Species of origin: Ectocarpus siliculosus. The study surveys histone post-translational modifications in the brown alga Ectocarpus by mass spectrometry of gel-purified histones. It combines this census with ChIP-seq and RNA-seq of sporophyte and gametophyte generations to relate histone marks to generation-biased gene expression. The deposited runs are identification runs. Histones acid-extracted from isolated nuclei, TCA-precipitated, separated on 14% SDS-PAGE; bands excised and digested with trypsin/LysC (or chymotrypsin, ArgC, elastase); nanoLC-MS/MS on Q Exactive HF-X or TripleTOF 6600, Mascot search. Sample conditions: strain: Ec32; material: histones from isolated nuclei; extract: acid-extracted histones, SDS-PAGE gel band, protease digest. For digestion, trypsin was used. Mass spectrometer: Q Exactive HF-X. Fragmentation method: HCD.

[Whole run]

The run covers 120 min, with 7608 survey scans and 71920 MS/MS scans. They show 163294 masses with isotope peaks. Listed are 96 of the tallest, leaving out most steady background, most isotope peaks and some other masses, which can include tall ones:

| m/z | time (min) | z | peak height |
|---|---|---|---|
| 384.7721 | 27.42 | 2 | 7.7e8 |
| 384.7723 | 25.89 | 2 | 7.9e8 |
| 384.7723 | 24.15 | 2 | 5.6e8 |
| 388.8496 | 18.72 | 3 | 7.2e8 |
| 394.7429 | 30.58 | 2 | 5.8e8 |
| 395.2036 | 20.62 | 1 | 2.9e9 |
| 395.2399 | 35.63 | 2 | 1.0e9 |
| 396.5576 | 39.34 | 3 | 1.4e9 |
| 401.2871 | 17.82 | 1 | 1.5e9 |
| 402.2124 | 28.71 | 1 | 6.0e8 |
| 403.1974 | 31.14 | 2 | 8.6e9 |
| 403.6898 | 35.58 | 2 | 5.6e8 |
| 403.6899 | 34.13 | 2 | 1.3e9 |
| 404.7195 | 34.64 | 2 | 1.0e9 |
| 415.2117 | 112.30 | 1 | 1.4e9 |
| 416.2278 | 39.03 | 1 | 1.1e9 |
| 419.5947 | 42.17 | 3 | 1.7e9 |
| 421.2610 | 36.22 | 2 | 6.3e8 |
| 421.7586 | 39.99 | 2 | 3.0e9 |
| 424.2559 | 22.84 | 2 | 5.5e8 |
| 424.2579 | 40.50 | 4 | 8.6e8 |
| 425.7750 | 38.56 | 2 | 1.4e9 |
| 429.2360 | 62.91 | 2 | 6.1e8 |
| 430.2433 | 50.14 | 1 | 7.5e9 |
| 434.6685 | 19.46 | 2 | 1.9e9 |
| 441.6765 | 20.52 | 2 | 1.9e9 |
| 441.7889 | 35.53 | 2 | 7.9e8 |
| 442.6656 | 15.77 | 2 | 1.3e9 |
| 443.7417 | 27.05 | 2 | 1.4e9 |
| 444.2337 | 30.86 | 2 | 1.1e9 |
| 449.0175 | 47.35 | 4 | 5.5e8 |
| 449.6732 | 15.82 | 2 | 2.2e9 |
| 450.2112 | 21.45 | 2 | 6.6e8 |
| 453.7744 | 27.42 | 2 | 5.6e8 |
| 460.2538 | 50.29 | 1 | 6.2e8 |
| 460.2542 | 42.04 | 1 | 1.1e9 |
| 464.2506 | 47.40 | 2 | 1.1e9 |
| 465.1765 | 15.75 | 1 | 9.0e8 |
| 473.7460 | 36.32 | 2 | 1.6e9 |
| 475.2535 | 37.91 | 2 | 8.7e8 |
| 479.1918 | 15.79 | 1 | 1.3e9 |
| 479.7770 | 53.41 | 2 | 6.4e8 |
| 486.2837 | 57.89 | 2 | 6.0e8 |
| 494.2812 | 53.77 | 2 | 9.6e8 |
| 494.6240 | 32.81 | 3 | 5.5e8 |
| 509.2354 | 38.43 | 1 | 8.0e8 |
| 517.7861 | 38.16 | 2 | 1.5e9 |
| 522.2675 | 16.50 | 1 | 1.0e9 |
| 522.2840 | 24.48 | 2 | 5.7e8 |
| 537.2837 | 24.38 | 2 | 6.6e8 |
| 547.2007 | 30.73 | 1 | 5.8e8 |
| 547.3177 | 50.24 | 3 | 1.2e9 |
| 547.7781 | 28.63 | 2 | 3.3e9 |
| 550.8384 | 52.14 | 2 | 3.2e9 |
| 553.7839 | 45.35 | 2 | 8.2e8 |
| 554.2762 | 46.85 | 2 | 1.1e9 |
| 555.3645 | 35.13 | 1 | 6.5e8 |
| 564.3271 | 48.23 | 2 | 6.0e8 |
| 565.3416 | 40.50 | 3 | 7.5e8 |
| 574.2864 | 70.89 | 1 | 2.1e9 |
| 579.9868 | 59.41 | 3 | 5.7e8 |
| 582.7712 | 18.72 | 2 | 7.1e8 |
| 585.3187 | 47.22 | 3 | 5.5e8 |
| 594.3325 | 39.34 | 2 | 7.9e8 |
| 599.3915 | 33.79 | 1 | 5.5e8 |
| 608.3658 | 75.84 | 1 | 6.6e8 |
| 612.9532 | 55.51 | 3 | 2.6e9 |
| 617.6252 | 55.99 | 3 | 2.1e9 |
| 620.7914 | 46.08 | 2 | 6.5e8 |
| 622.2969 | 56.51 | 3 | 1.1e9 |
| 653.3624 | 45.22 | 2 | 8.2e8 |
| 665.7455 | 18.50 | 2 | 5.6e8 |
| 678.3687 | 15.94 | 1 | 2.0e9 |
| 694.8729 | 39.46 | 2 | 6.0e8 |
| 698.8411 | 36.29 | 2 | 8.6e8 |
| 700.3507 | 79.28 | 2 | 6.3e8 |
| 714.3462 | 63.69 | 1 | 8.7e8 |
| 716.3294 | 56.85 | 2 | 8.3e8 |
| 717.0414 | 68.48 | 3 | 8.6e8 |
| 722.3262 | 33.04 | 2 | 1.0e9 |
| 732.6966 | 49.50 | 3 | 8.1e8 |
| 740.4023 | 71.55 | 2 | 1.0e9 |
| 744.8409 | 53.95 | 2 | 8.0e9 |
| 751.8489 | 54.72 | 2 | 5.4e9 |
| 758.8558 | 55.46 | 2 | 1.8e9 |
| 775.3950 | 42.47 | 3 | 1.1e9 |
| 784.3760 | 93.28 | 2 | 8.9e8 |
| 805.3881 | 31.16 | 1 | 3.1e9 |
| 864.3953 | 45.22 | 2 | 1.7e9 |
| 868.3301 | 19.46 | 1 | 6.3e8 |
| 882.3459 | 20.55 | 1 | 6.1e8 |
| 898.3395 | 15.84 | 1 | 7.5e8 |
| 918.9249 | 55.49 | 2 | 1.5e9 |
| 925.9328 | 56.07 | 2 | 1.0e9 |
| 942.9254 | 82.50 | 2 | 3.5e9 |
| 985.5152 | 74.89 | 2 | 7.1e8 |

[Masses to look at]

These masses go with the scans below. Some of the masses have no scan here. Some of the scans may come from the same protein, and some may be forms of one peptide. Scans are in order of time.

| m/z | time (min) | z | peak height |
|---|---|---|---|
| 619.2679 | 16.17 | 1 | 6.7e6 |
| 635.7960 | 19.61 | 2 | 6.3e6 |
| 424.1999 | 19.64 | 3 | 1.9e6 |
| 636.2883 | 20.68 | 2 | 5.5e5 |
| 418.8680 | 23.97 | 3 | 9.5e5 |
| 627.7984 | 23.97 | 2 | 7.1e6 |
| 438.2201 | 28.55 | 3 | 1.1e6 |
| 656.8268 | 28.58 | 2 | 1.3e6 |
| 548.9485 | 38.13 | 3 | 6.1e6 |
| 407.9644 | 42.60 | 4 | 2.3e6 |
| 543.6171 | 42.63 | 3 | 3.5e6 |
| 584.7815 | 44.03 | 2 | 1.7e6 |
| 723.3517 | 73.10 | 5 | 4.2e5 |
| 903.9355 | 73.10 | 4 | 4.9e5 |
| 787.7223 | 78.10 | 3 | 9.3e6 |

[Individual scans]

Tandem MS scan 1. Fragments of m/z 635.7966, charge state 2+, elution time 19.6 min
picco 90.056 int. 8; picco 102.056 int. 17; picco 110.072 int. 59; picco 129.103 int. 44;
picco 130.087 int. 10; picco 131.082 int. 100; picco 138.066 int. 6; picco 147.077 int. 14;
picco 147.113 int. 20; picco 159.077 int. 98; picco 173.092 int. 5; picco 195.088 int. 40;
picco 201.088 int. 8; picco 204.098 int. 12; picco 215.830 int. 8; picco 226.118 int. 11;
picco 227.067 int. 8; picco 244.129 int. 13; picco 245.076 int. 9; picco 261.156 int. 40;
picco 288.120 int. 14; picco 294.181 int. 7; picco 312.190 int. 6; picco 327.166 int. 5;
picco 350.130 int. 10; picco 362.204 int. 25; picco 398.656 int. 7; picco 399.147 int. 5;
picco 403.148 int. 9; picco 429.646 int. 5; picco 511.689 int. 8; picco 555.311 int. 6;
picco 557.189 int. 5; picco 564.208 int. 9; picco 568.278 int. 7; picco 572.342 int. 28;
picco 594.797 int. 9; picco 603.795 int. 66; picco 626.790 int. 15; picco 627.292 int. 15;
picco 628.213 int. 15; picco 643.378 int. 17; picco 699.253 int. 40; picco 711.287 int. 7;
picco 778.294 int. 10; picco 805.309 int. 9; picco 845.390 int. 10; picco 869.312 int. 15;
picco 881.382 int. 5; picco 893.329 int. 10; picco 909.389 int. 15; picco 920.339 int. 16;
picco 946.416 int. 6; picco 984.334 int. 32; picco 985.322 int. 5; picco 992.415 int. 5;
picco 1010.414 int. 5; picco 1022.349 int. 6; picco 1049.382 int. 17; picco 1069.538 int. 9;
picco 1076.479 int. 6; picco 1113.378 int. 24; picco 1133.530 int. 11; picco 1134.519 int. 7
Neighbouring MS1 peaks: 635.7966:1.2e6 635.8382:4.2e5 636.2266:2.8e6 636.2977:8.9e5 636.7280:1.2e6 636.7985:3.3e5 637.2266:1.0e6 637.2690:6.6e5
ID: HGGM[Oxidation]NDAPLTNK
Certainty: very strong, 99%
Identified fragments: [(603.795, "p-CH4SO++"), (110.072, "imm H"), (129.103, "y1-H2O"), (195.088, "b2"), (699.253, "b7"), (261.156, "y2"), (572.342, "y5"), (362.204, "y3"), (147.113, "y1"), (643.378, "y6"), (909.389, "b9"), (628.213, "b6"), (627.292, "p-H2O++ 13C"), (626.790, "p-H2O++"), (244.129, "y2-NH3"), (1133.530, "y11"), (350.130, "b7++"), (778.294, "b8-H2O"), (845.390, "b9-CH4SO"), (130.087, "y1-NH3"), (398.656, "b8++"), (294.181, "int(PLT-H2O)"), (312.190, "int(PLT)"), (555.311, "y5-NH3"), (399.147, "b4")]

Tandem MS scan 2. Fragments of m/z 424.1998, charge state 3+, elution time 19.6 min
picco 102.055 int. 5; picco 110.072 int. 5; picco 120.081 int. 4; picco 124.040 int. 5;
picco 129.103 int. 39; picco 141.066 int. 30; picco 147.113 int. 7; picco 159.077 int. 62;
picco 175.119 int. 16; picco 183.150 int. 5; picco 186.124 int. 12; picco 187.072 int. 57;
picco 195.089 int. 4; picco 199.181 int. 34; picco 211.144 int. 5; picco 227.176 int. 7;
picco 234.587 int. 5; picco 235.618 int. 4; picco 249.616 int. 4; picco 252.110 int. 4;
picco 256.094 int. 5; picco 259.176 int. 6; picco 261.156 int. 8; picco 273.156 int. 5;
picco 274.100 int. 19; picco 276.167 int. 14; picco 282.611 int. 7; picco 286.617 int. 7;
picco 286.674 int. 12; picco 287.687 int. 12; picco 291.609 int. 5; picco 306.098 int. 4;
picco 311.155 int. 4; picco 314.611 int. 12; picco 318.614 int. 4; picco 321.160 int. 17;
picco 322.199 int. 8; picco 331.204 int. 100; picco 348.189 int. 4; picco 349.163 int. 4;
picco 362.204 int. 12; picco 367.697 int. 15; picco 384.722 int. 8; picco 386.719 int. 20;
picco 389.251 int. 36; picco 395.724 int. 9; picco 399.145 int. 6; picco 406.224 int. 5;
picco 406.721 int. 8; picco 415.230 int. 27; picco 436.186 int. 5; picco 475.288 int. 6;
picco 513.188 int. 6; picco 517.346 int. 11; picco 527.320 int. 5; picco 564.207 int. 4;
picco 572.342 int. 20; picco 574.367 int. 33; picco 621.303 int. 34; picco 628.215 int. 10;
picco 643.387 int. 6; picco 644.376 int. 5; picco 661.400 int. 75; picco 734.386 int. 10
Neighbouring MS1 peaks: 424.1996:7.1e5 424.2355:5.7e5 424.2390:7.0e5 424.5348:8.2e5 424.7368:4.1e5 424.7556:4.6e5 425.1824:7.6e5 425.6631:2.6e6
Same neutral mass as scan 1, at another charge and at about the same time. Shared peaks include scan 1's b2, b4, b6, y1, y2, y3 and y5.
ID: HGGM[Oxidation]NDAPLTNK
Certainty: strong, 90%
Identified fragments: [(129.103, "y1-H2O"), (572.342, "y5"), (314.611, "b6++"), (286.674, "y5++"), (362.204, "y3"), (628.215, "b6"), (261.156, "y2"), (147.113, "y1"), (513.188, "b5"), (399.145, "b4"), (475.288, "y4"), (110.072, "imm H"), (252.110, "b3"), (306.098, "b6-NH3++"), (195.089, "b2")]

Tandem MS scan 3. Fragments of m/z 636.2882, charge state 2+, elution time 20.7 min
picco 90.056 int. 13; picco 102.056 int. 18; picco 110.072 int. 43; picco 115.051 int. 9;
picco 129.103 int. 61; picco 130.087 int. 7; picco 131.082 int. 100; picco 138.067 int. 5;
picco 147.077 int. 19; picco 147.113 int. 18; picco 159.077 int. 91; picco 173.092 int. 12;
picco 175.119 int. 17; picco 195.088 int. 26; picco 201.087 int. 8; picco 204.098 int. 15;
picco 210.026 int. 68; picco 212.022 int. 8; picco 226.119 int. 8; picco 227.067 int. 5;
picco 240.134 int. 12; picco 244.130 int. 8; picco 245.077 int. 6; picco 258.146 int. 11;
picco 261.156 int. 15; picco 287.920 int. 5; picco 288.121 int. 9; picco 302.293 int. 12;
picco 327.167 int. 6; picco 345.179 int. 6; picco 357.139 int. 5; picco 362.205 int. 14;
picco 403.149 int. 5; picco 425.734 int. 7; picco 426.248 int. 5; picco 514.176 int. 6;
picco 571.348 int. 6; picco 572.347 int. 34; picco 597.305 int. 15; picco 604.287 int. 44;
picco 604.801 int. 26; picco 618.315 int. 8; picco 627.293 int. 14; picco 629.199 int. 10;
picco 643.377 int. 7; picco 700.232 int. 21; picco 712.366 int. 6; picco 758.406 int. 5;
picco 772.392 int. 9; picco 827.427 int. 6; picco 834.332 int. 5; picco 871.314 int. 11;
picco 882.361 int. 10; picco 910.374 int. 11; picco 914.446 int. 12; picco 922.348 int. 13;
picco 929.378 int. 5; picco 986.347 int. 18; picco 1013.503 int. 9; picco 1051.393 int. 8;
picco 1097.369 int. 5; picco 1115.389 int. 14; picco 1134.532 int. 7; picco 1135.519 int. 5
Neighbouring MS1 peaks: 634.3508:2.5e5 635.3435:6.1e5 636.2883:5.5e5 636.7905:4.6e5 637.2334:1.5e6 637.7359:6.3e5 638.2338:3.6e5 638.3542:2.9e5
Relative to scan 1, the neutral mass is about 0.98 Da heavier. Recurring here: scan 1's b2, y1, y2, y3, y5 and y6. Moved by the same mass: that scan's b6 to 629.199, b7 to 700.232, b9 to 910.374.
ID: HGGM[Oxidation]N[Deamidated]DAPLTNK
Certainty: very strong, 98%
Identified fragments: [(129.103, "y1-H2O"), (604.287, "p-CH4SO++"), (110.072, "imm H"), (572.347, "y5"), (195.088, "b2"), (700.232, "b7"), (147.113, "y1"), (261.156, "y2"), (362.205, "y3"), (910.374, "b9"), (629.199, "b6"), (244.130, "y2-NH3"), (643.377, "y6"), (130.087, "y1-NH3"), (345.179, "y3-NH3"), (514.176, "b5"), (758.406, "y7")]

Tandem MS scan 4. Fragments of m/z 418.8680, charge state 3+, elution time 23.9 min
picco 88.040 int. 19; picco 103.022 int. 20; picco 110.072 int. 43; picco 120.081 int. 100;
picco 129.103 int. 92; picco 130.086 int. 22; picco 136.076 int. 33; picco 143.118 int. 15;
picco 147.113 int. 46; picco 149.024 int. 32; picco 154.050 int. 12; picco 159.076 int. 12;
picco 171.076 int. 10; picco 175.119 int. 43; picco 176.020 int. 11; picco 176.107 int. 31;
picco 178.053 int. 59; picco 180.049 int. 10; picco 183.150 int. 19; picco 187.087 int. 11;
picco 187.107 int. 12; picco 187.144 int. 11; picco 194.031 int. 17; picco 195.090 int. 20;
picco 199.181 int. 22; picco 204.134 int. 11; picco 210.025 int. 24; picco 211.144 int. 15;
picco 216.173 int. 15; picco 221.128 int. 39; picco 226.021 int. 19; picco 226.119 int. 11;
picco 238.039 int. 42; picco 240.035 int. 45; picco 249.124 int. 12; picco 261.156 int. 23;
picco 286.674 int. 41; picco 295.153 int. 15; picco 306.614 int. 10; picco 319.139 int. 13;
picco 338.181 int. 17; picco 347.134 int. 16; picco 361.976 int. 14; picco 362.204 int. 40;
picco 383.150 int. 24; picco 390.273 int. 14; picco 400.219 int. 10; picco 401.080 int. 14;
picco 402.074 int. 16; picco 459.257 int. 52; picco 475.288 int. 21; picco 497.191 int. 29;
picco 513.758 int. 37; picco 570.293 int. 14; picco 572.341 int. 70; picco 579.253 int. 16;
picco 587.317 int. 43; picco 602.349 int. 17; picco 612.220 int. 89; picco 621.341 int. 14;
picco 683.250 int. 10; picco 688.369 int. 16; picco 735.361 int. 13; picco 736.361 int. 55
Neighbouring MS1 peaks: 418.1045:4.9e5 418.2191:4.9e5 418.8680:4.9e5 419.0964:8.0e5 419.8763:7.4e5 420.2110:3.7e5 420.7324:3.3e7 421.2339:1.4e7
Compared with scan 2, this peptide measures about 16.00 Da lighter. Shared peaks include that scan's b2, y1, y2, y3, y4, y5 and y5++. Moved by the same mass, divided by the ion's charge: scan 2's b4 to 383.150, b5 to 497.191, b6 to 612.220, b6++ to 306.614.
ID: HGGMNDAPLTNK
Certainty: very strong, 99%
Identified fragments: [(129.103, "y1-H2O"), (612.220, "b6"), (572.341, "y5"), (147.113, "y1"), (110.072, "imm H"), (286.674, "y5++"), (362.204, "y3"), (497.191, "b5"), (383.150, "b4"), (261.156, "y2"), (130.086, "y1-NH3"), (475.288, "y4"), (195.090, "b2"), (88.040, "imm D"), (306.614, "b6++")]

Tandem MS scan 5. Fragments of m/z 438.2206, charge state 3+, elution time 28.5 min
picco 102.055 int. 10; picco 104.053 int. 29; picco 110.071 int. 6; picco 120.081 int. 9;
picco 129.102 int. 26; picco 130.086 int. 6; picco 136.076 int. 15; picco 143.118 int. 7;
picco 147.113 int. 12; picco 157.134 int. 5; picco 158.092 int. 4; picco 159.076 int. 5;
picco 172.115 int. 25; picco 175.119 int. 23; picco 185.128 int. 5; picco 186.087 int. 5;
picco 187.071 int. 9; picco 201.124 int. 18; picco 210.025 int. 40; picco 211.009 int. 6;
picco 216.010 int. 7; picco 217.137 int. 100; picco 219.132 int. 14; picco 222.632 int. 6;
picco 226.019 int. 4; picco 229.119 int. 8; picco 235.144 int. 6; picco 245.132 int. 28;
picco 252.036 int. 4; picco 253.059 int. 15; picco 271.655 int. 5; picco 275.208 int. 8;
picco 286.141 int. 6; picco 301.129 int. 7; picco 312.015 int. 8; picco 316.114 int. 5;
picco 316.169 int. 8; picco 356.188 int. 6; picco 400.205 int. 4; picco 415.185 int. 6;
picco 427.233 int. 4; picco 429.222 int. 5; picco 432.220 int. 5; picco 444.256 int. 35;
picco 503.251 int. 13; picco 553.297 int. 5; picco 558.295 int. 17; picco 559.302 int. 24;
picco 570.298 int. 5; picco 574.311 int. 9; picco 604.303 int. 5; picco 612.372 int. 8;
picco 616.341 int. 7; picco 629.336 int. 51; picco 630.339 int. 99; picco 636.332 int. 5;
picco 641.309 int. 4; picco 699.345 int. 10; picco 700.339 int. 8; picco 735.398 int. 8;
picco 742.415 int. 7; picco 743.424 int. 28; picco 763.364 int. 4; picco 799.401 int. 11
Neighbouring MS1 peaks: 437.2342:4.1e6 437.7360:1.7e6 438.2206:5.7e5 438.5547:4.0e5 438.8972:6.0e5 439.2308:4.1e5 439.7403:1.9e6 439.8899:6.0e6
ID: VEDAVVM[Oxidation]YDKK
Certainty: strong, 90%
Identified fragments: [(104.053, "imm M"), (129.102, "y1-H2O"), (201.124, "a2"), (136.076, "imm Y"), (147.113, "y1"), (799.401, "y6"), (102.055, "imm E"), (275.208, "y2"), (700.339, "y5"), (229.119, "b2"), (130.086, "y1-NH3"), (415.185, "b4"), (432.220, "p-H2O+++"), (553.297, "y4"), (636.332, "y5-CH4SO"), (400.205, "y6++")]

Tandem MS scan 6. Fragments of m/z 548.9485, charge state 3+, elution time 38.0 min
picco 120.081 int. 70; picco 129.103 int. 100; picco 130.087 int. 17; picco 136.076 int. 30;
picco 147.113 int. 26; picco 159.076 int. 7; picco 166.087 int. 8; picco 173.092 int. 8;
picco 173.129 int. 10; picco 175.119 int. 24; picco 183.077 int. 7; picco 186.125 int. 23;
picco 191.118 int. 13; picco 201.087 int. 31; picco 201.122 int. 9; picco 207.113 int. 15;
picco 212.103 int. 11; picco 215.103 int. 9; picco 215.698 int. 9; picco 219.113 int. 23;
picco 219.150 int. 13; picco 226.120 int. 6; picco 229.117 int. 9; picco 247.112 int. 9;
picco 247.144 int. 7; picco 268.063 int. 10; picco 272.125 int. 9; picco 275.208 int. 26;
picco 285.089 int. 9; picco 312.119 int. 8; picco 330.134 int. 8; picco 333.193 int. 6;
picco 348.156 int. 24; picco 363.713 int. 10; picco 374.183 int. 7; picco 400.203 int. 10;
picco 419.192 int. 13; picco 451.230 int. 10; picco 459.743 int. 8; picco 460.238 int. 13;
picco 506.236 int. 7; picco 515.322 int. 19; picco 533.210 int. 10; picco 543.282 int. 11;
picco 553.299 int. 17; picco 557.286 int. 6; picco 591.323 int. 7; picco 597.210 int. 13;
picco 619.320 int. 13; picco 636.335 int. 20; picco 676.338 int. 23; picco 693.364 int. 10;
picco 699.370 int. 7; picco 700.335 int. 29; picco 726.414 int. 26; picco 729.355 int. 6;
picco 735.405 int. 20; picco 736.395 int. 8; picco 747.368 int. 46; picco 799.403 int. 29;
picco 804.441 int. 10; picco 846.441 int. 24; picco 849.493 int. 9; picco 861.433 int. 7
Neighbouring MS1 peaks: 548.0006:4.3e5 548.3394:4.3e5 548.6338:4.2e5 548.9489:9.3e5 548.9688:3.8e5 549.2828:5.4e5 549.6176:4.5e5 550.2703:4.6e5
Against scan 5, the neutral mass is about 332.18 Da heavier. Shared peaks include that scan's y1, y2, y4, y5, y6 and y6++. Shifted by that mass: scan 5's b4 to 747.368 (b7 here).
ID: FGKVEDAVVM[Oxidation]YDKK
Certainty: very strong, 99%
Identified fragments: [(129.103, "y1-H2O"), (120.081, "imm F"), (747.368, "b7"), (136.076, "imm Y"), (700.335, "y5"), (799.403, "y6"), (275.208, "y2"), (147.113, "y1"), (846.441, "b8"), (636.335, "y5-CH4SO"), (735.405, "y6-CH4SO"), (130.087, "y1-NH3"), (553.299, "y4"), (400.203, "y6++"), (333.193, "b3"), (729.355, "b7-H2O")]

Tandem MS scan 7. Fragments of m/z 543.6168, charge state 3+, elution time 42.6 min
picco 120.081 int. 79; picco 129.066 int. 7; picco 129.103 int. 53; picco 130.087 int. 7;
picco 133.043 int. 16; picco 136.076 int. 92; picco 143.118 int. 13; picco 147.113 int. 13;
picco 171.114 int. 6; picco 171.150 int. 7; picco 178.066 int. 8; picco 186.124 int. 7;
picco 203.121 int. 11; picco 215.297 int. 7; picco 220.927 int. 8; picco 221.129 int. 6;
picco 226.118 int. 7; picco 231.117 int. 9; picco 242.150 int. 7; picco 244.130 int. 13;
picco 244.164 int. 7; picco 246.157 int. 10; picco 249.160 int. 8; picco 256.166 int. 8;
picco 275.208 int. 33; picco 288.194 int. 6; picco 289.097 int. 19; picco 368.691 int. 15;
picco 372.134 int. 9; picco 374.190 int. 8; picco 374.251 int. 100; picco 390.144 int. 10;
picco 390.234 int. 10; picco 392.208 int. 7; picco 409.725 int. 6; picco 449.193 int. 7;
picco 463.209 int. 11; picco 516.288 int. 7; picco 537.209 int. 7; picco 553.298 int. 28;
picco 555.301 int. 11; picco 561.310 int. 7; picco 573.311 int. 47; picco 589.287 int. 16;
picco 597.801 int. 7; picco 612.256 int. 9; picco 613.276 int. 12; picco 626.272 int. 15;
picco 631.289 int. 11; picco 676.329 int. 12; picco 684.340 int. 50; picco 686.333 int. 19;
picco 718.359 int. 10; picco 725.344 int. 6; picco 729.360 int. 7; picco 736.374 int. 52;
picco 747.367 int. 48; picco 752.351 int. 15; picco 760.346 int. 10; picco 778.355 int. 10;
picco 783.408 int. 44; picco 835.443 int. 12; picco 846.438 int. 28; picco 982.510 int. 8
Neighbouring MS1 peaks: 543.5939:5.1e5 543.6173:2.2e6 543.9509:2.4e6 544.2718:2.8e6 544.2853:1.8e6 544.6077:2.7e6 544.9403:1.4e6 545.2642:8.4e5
Against scan 6, the neutral mass is about 16.00 Da lighter. Recurring here: scan 6's b7, b8, y1, y2 and y4. Moved by the same mass, divided by the ion's charge: scan 6's y5 to 684.340, y6 to 783.408, y6++ to 392.208.
ID: FGKVEDAVVMYDKK
Certainty: very strong, 99%
Identified fragments: [(136.076, "imm Y"), (120.081, "imm F"), (129.103, "y1-H2O"), (684.340, "y5"), (747.367, "b7"), (783.408, "y6"), (275.208, "y2"), (846.438, "b8"), (553.298, "y4"), (143.118, "int(AV-CO)"), (244.130, "int(DK)"), (147.113, "y1"), (676.329, "b6"), (203.121, "int(VM-CO)"), (390.234, "y3"), (231.117, "int(VM)"), (374.190, "b7++"), (561.310, "b5"), (729.360, "b7-H2O"), (186.124, "int(GK)"), (130.087, "y1-NH3"), (392.208, "y6++"), (171.114, "int(AV)")]

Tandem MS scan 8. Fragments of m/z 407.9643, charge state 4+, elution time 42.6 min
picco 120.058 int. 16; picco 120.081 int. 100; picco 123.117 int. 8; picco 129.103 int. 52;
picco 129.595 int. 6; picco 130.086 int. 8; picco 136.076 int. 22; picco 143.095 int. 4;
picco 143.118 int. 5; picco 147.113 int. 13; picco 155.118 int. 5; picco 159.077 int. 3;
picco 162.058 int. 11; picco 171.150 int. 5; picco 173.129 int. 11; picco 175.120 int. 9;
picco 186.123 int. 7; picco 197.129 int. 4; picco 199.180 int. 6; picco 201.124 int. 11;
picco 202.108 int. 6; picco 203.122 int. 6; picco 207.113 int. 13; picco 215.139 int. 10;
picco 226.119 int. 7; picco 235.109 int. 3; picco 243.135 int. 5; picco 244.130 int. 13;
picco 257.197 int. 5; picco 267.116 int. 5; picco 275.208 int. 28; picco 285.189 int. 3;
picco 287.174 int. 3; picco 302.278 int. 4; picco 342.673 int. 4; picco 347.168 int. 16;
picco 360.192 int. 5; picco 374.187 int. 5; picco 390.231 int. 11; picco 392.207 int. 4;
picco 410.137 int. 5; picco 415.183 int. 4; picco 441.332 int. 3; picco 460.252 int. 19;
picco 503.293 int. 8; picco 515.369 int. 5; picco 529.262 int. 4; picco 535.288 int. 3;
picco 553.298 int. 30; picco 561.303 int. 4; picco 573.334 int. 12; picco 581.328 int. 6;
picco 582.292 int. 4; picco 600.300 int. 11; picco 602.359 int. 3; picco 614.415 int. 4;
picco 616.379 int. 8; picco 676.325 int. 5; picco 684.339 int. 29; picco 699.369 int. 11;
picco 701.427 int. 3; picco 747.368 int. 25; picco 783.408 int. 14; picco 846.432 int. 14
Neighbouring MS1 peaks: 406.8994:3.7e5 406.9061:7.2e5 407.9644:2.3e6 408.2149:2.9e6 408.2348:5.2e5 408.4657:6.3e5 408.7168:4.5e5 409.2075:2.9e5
Same neutral mass as scan 7, in a different charge state and at about the same time. Shared peaks include scan 7's b8, y1, y2, y3, y4, y5, y6 and y6++.
ID: FGKVEDAVVMYDKK
Certainty: very strong, 99%
Identified fragments: [(120.081, "imm F"), (129.103, "y1-H2O"), (553.298, "y4"), (684.339, "y5"), (275.208, "y2"), (747.368, "b7"), (136.076, "imm Y"), (783.408, "y6"), (846.432, "b8"), (147.113, "y1"), (244.130, "int(DK)"), (390.231, "y3"), (130.086, "y1-NH3"), (186.123, "int(GK)"), (129.595, "y2-NH3++"), (257.197, "y2-H2O"), (410.137, "int(MYD)"), (374.187, "b7++"), (676.325, "b6"), (392.207, "y6++"), (415.183, "int(VEDA)"), (561.303, "b5"), (342.673, "y5++"), (535.288, "y4-H2O")]

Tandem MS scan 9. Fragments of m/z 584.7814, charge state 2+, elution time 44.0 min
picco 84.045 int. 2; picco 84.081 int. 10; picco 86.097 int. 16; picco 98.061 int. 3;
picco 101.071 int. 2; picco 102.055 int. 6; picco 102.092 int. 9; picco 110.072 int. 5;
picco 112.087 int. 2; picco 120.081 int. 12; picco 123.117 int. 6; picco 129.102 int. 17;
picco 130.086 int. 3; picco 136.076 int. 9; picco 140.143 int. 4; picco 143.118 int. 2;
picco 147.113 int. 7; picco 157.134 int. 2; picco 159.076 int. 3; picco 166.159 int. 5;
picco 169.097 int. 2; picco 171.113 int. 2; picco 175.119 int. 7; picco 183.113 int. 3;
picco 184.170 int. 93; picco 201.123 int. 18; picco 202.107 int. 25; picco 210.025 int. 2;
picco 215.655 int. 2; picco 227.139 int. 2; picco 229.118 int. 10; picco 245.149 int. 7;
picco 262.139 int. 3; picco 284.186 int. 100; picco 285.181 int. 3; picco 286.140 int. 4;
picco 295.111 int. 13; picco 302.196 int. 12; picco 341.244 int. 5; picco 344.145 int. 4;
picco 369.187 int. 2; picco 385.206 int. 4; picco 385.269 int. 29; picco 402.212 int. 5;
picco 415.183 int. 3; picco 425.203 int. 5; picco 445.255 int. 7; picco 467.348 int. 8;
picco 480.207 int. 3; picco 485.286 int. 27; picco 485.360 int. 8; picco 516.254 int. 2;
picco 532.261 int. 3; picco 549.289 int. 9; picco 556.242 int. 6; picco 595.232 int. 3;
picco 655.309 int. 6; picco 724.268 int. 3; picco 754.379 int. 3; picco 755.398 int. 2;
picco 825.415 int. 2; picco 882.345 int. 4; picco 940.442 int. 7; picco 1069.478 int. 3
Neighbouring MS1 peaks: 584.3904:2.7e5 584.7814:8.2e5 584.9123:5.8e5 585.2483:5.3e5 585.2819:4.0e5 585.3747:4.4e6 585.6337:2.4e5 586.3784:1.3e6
Compared with scan 5, the neutral mass is about 144.09 Da lighter. Recurring here: that scan's b2, b4 and y1. Shifted by that mass: that scan's y5 to 556.242 (y4 here), y6 to 655.309 (y5 here).
ID: VEDAVVMYDK
Certainty: very strong, 99%
Identified fragments: [(201.123, "a2"), (129.102, "y1-H2O"), (229.118, "b2"), (84.081, "imm K-NH3"), (136.076, "imm Y"), (940.442, "y8"), (147.113, "y1"), (556.242, "y4"), (655.309, "y5"), (102.055, "imm E"), (425.203, "y3"), (344.145, "b3"), (754.379, "y6"), (262.139, "y2"), (1069.478, "y9"), (415.183, "b4"), (130.086, "y1-NH3"), (84.045, "imm E-H2O"), (825.415, "y7")]

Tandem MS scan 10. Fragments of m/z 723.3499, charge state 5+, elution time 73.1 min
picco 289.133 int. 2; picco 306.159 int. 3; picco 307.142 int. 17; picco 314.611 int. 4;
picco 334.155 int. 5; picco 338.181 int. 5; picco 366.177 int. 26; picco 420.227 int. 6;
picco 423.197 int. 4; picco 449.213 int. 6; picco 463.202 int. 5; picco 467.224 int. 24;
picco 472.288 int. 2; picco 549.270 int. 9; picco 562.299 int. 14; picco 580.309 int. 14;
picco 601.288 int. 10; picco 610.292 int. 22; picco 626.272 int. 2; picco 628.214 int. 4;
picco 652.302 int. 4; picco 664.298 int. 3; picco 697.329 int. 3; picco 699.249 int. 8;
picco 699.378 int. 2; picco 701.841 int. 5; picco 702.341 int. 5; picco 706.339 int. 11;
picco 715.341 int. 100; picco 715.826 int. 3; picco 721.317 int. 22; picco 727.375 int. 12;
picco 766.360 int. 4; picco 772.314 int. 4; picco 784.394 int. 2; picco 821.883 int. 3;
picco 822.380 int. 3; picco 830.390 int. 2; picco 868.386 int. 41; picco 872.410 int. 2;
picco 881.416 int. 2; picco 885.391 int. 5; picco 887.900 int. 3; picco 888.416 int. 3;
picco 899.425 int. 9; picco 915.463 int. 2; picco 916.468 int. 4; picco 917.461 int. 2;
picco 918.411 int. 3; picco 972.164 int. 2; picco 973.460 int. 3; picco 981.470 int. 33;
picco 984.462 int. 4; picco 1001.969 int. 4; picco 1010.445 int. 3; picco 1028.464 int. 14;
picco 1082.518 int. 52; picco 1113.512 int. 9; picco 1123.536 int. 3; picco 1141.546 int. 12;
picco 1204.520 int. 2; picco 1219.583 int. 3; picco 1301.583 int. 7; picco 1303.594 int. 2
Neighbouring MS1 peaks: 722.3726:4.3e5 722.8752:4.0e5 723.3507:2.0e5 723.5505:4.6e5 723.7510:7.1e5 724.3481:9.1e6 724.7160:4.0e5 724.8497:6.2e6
ID: HGGM[Oxidation]NDAPLTNKIFVGGLDQEVNDADFRGYFAK
Certainty: strong, 90%
Identified fragments: [(699.249, "b7"), (702.341, "y12++ 13C"), (701.841, "y12++"), (628.214, "b6"), (766.360, "y13++"), (652.302, "y11++"), (314.611, "b6++"), (887.900, "y15++"), (822.380, "y14-NH3++ 13C"), (821.883, "y14-NH3++"), (1010.445, "b10"), (972.164, "y26+++"), (830.390, "y14++"), (1303.594, "y11")]

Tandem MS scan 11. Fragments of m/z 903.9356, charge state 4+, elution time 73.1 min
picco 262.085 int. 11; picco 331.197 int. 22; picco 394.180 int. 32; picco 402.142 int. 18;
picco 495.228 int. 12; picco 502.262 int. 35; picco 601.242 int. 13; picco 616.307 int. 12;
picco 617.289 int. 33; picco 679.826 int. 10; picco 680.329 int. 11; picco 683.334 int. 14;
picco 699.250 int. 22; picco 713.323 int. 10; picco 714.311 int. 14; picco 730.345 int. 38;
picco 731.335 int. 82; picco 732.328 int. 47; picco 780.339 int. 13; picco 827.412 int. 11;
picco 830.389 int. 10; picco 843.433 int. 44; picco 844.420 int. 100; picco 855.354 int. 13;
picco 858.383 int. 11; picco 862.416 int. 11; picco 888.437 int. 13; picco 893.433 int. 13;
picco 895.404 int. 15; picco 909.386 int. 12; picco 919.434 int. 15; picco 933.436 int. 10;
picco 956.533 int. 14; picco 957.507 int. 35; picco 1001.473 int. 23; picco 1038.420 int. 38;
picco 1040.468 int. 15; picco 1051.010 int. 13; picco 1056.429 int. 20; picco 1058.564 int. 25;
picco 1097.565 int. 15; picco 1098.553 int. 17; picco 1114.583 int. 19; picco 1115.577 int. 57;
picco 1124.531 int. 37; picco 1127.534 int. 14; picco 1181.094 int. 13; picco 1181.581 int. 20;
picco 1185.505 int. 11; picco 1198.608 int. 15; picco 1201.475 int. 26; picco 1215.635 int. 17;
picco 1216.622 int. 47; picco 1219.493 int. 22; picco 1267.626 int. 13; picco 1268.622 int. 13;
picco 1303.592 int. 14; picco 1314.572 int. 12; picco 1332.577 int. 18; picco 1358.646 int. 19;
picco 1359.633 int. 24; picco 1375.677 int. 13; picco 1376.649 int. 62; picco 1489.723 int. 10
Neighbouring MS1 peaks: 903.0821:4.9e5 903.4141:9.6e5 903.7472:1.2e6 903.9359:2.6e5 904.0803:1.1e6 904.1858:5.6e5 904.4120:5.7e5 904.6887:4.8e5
The same neutral mass as scan 10, in a different charge state and at about the same time. Shared peaks include that scan's b7, y11 and y14++.
ID: HGGM[Oxidation]NDAPLTNKIFVGGLDQEVNDADFRGYFAK
Certainty: strong, 90%
Identified fragments: [(1124.531, "y20++"), (502.262, "y8++"), (1001.473, "y18++"), (699.250, "b7"), (683.334, "b13++"), (1303.592, "y11"), (1051.010, "y19++"), (1181.094, "y21++"), (909.386, "b9"), (830.389, "y14++")]

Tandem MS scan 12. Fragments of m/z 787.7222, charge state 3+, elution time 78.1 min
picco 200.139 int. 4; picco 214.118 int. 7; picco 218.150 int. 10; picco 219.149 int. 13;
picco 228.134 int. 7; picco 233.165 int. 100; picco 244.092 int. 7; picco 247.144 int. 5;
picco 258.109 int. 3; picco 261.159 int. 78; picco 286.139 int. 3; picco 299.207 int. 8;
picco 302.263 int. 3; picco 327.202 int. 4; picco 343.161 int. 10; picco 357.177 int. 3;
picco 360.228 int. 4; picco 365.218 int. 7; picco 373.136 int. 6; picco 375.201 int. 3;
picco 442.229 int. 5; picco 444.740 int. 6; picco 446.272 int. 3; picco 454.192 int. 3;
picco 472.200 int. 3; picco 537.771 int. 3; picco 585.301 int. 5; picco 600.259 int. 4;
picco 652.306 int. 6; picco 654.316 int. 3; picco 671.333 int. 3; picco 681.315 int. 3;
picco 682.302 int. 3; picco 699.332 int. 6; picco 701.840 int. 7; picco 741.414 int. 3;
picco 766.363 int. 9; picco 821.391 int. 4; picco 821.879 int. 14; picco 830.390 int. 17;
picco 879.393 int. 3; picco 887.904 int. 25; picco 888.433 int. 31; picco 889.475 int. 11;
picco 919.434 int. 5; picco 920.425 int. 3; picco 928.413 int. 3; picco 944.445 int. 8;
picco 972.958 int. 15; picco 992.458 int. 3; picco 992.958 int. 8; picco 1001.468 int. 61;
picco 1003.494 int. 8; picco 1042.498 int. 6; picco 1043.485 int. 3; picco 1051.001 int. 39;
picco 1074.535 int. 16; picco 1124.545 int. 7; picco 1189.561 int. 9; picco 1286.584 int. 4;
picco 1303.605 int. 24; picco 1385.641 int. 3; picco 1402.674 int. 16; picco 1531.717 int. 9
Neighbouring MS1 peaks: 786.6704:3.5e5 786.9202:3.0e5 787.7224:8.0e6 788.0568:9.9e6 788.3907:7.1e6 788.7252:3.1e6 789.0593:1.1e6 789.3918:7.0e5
Against scan 10, this peptide measures about 1251.57 Da lighter. The peaks in common include that scan's y11, y11++, y12++, y13++, y14++ and y15++.
ID: IFVGGLDQEVNDADFRGYFAK
Certainty: very strong, 99%
Identified fragments: [(233.165, "a2"), (261.159, "b2"), (1001.468, "y18++"), (1051.001, "y19++"), (887.904, "y15++"), (1303.605, "y11"), (830.390, "y14++"), (1074.535, "y9"), (1402.674, "y12"), (972.958, "y17++"), (821.879, "y14-NH3++"), (219.149, "int(FV-CO)"), (343.161, "int(EVN)"), (218.150, "y2"), (1189.561, "y10"), (766.363, "y13++"), (1531.717, "y13"), (992.958, "y18-NH3++"), (944.445, "y16++"), (1003.494, "y8"), (365.218, "y3"), (244.092, "int(DQ)"), (701.840, "y12++"), (214.118, "int(VN)"), (1124.545, "y20++"), (228.134, "int(GGL)"), (444.740, "y7++"), (373.136, "int(DQE)"), (652.306, "y11++"), (1042.498, "y19-NH3++"), (247.144, "int(FV)"), (585.301, "y5"), (821.391, "y14-H2O++"), (1286.584, "y11-NH3"), (360.228, "b3"), (327.202, "int(VGGL)"), (200.139, "y2-H2O"), (357.177, "int(LDQ)"), (879.393, "y15-NH3++"), (992.458, "y18-H2O++"), (1385.641, "y12-NH3"), (472.200, "int(DQEV)"), (258.109, "int(QE)"), (286.139, "int(GLD)"), (537.771, "y9++")]

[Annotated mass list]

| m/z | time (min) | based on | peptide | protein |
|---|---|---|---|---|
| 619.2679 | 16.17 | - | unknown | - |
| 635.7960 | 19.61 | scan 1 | HGGM[Oxidation]NDAPLTNK | RNA-binding protein, putative (D7FQT7) |
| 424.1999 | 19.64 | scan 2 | HGGM[Oxidation]NDAPLTNK | RNA-binding protein, putative (D7FQT7) |
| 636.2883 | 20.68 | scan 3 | HGGM[Oxidation]N[Deamidated]DAPLTNK | RNA-binding protein, putative (D7FQT7) |
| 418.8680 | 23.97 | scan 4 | HGGMNDAPLTNK | RNA-binding protein, putative (D7FQT7) |
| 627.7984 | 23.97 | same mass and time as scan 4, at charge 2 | HGGMNDAPLTNK | RNA-binding protein, putative (D7FQT7) |
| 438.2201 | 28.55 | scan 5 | VEDAVVM[Oxidation]YDKK | RNA-binding protein, putative (D7FQT7) |
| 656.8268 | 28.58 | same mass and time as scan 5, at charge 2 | VEDAVVM[Oxidation]YDKK | RNA-binding protein, putative (D7FQT7) |
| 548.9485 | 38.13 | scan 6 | FGKVEDAVVM[Oxidation]YDKK | RNA-binding protein, putative (D7FQT7) |
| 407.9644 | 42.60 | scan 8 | FGKVEDAVVMYDKK | RNA-binding protein, putative (D7FQT7) |
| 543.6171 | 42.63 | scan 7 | FGKVEDAVVMYDKK | RNA-binding protein, putative (D7FQT7) |
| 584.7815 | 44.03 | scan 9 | VEDAVVMYDK | RNA-binding protein, putative (D7FQT7) |
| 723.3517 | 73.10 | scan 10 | HGGM[Oxidation]NDAPLTNKIFVGGLDQEVNDADFRGYFAK | RNA-binding protein, putative (D7FQT7) |
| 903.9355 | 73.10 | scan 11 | HGGM[Oxidation]NDAPLTNKIFVGGLDQEVNDADFRGYFAK | RNA-binding protein, putative (D7FQT7) |
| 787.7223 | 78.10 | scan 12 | IFVGGLDQEVNDADFRGYFAK | RNA-binding protein, putative (D7FQT7) |

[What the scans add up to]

- Scans 1, 2, 3, 4, 5, 6, 7, 8, 9, 10, 11 and 12: 6 peptides of RNA-binding protein, putative (Esi_0208_0011, D7FQT7). These scans cover residues 165-211 of its 462 residues.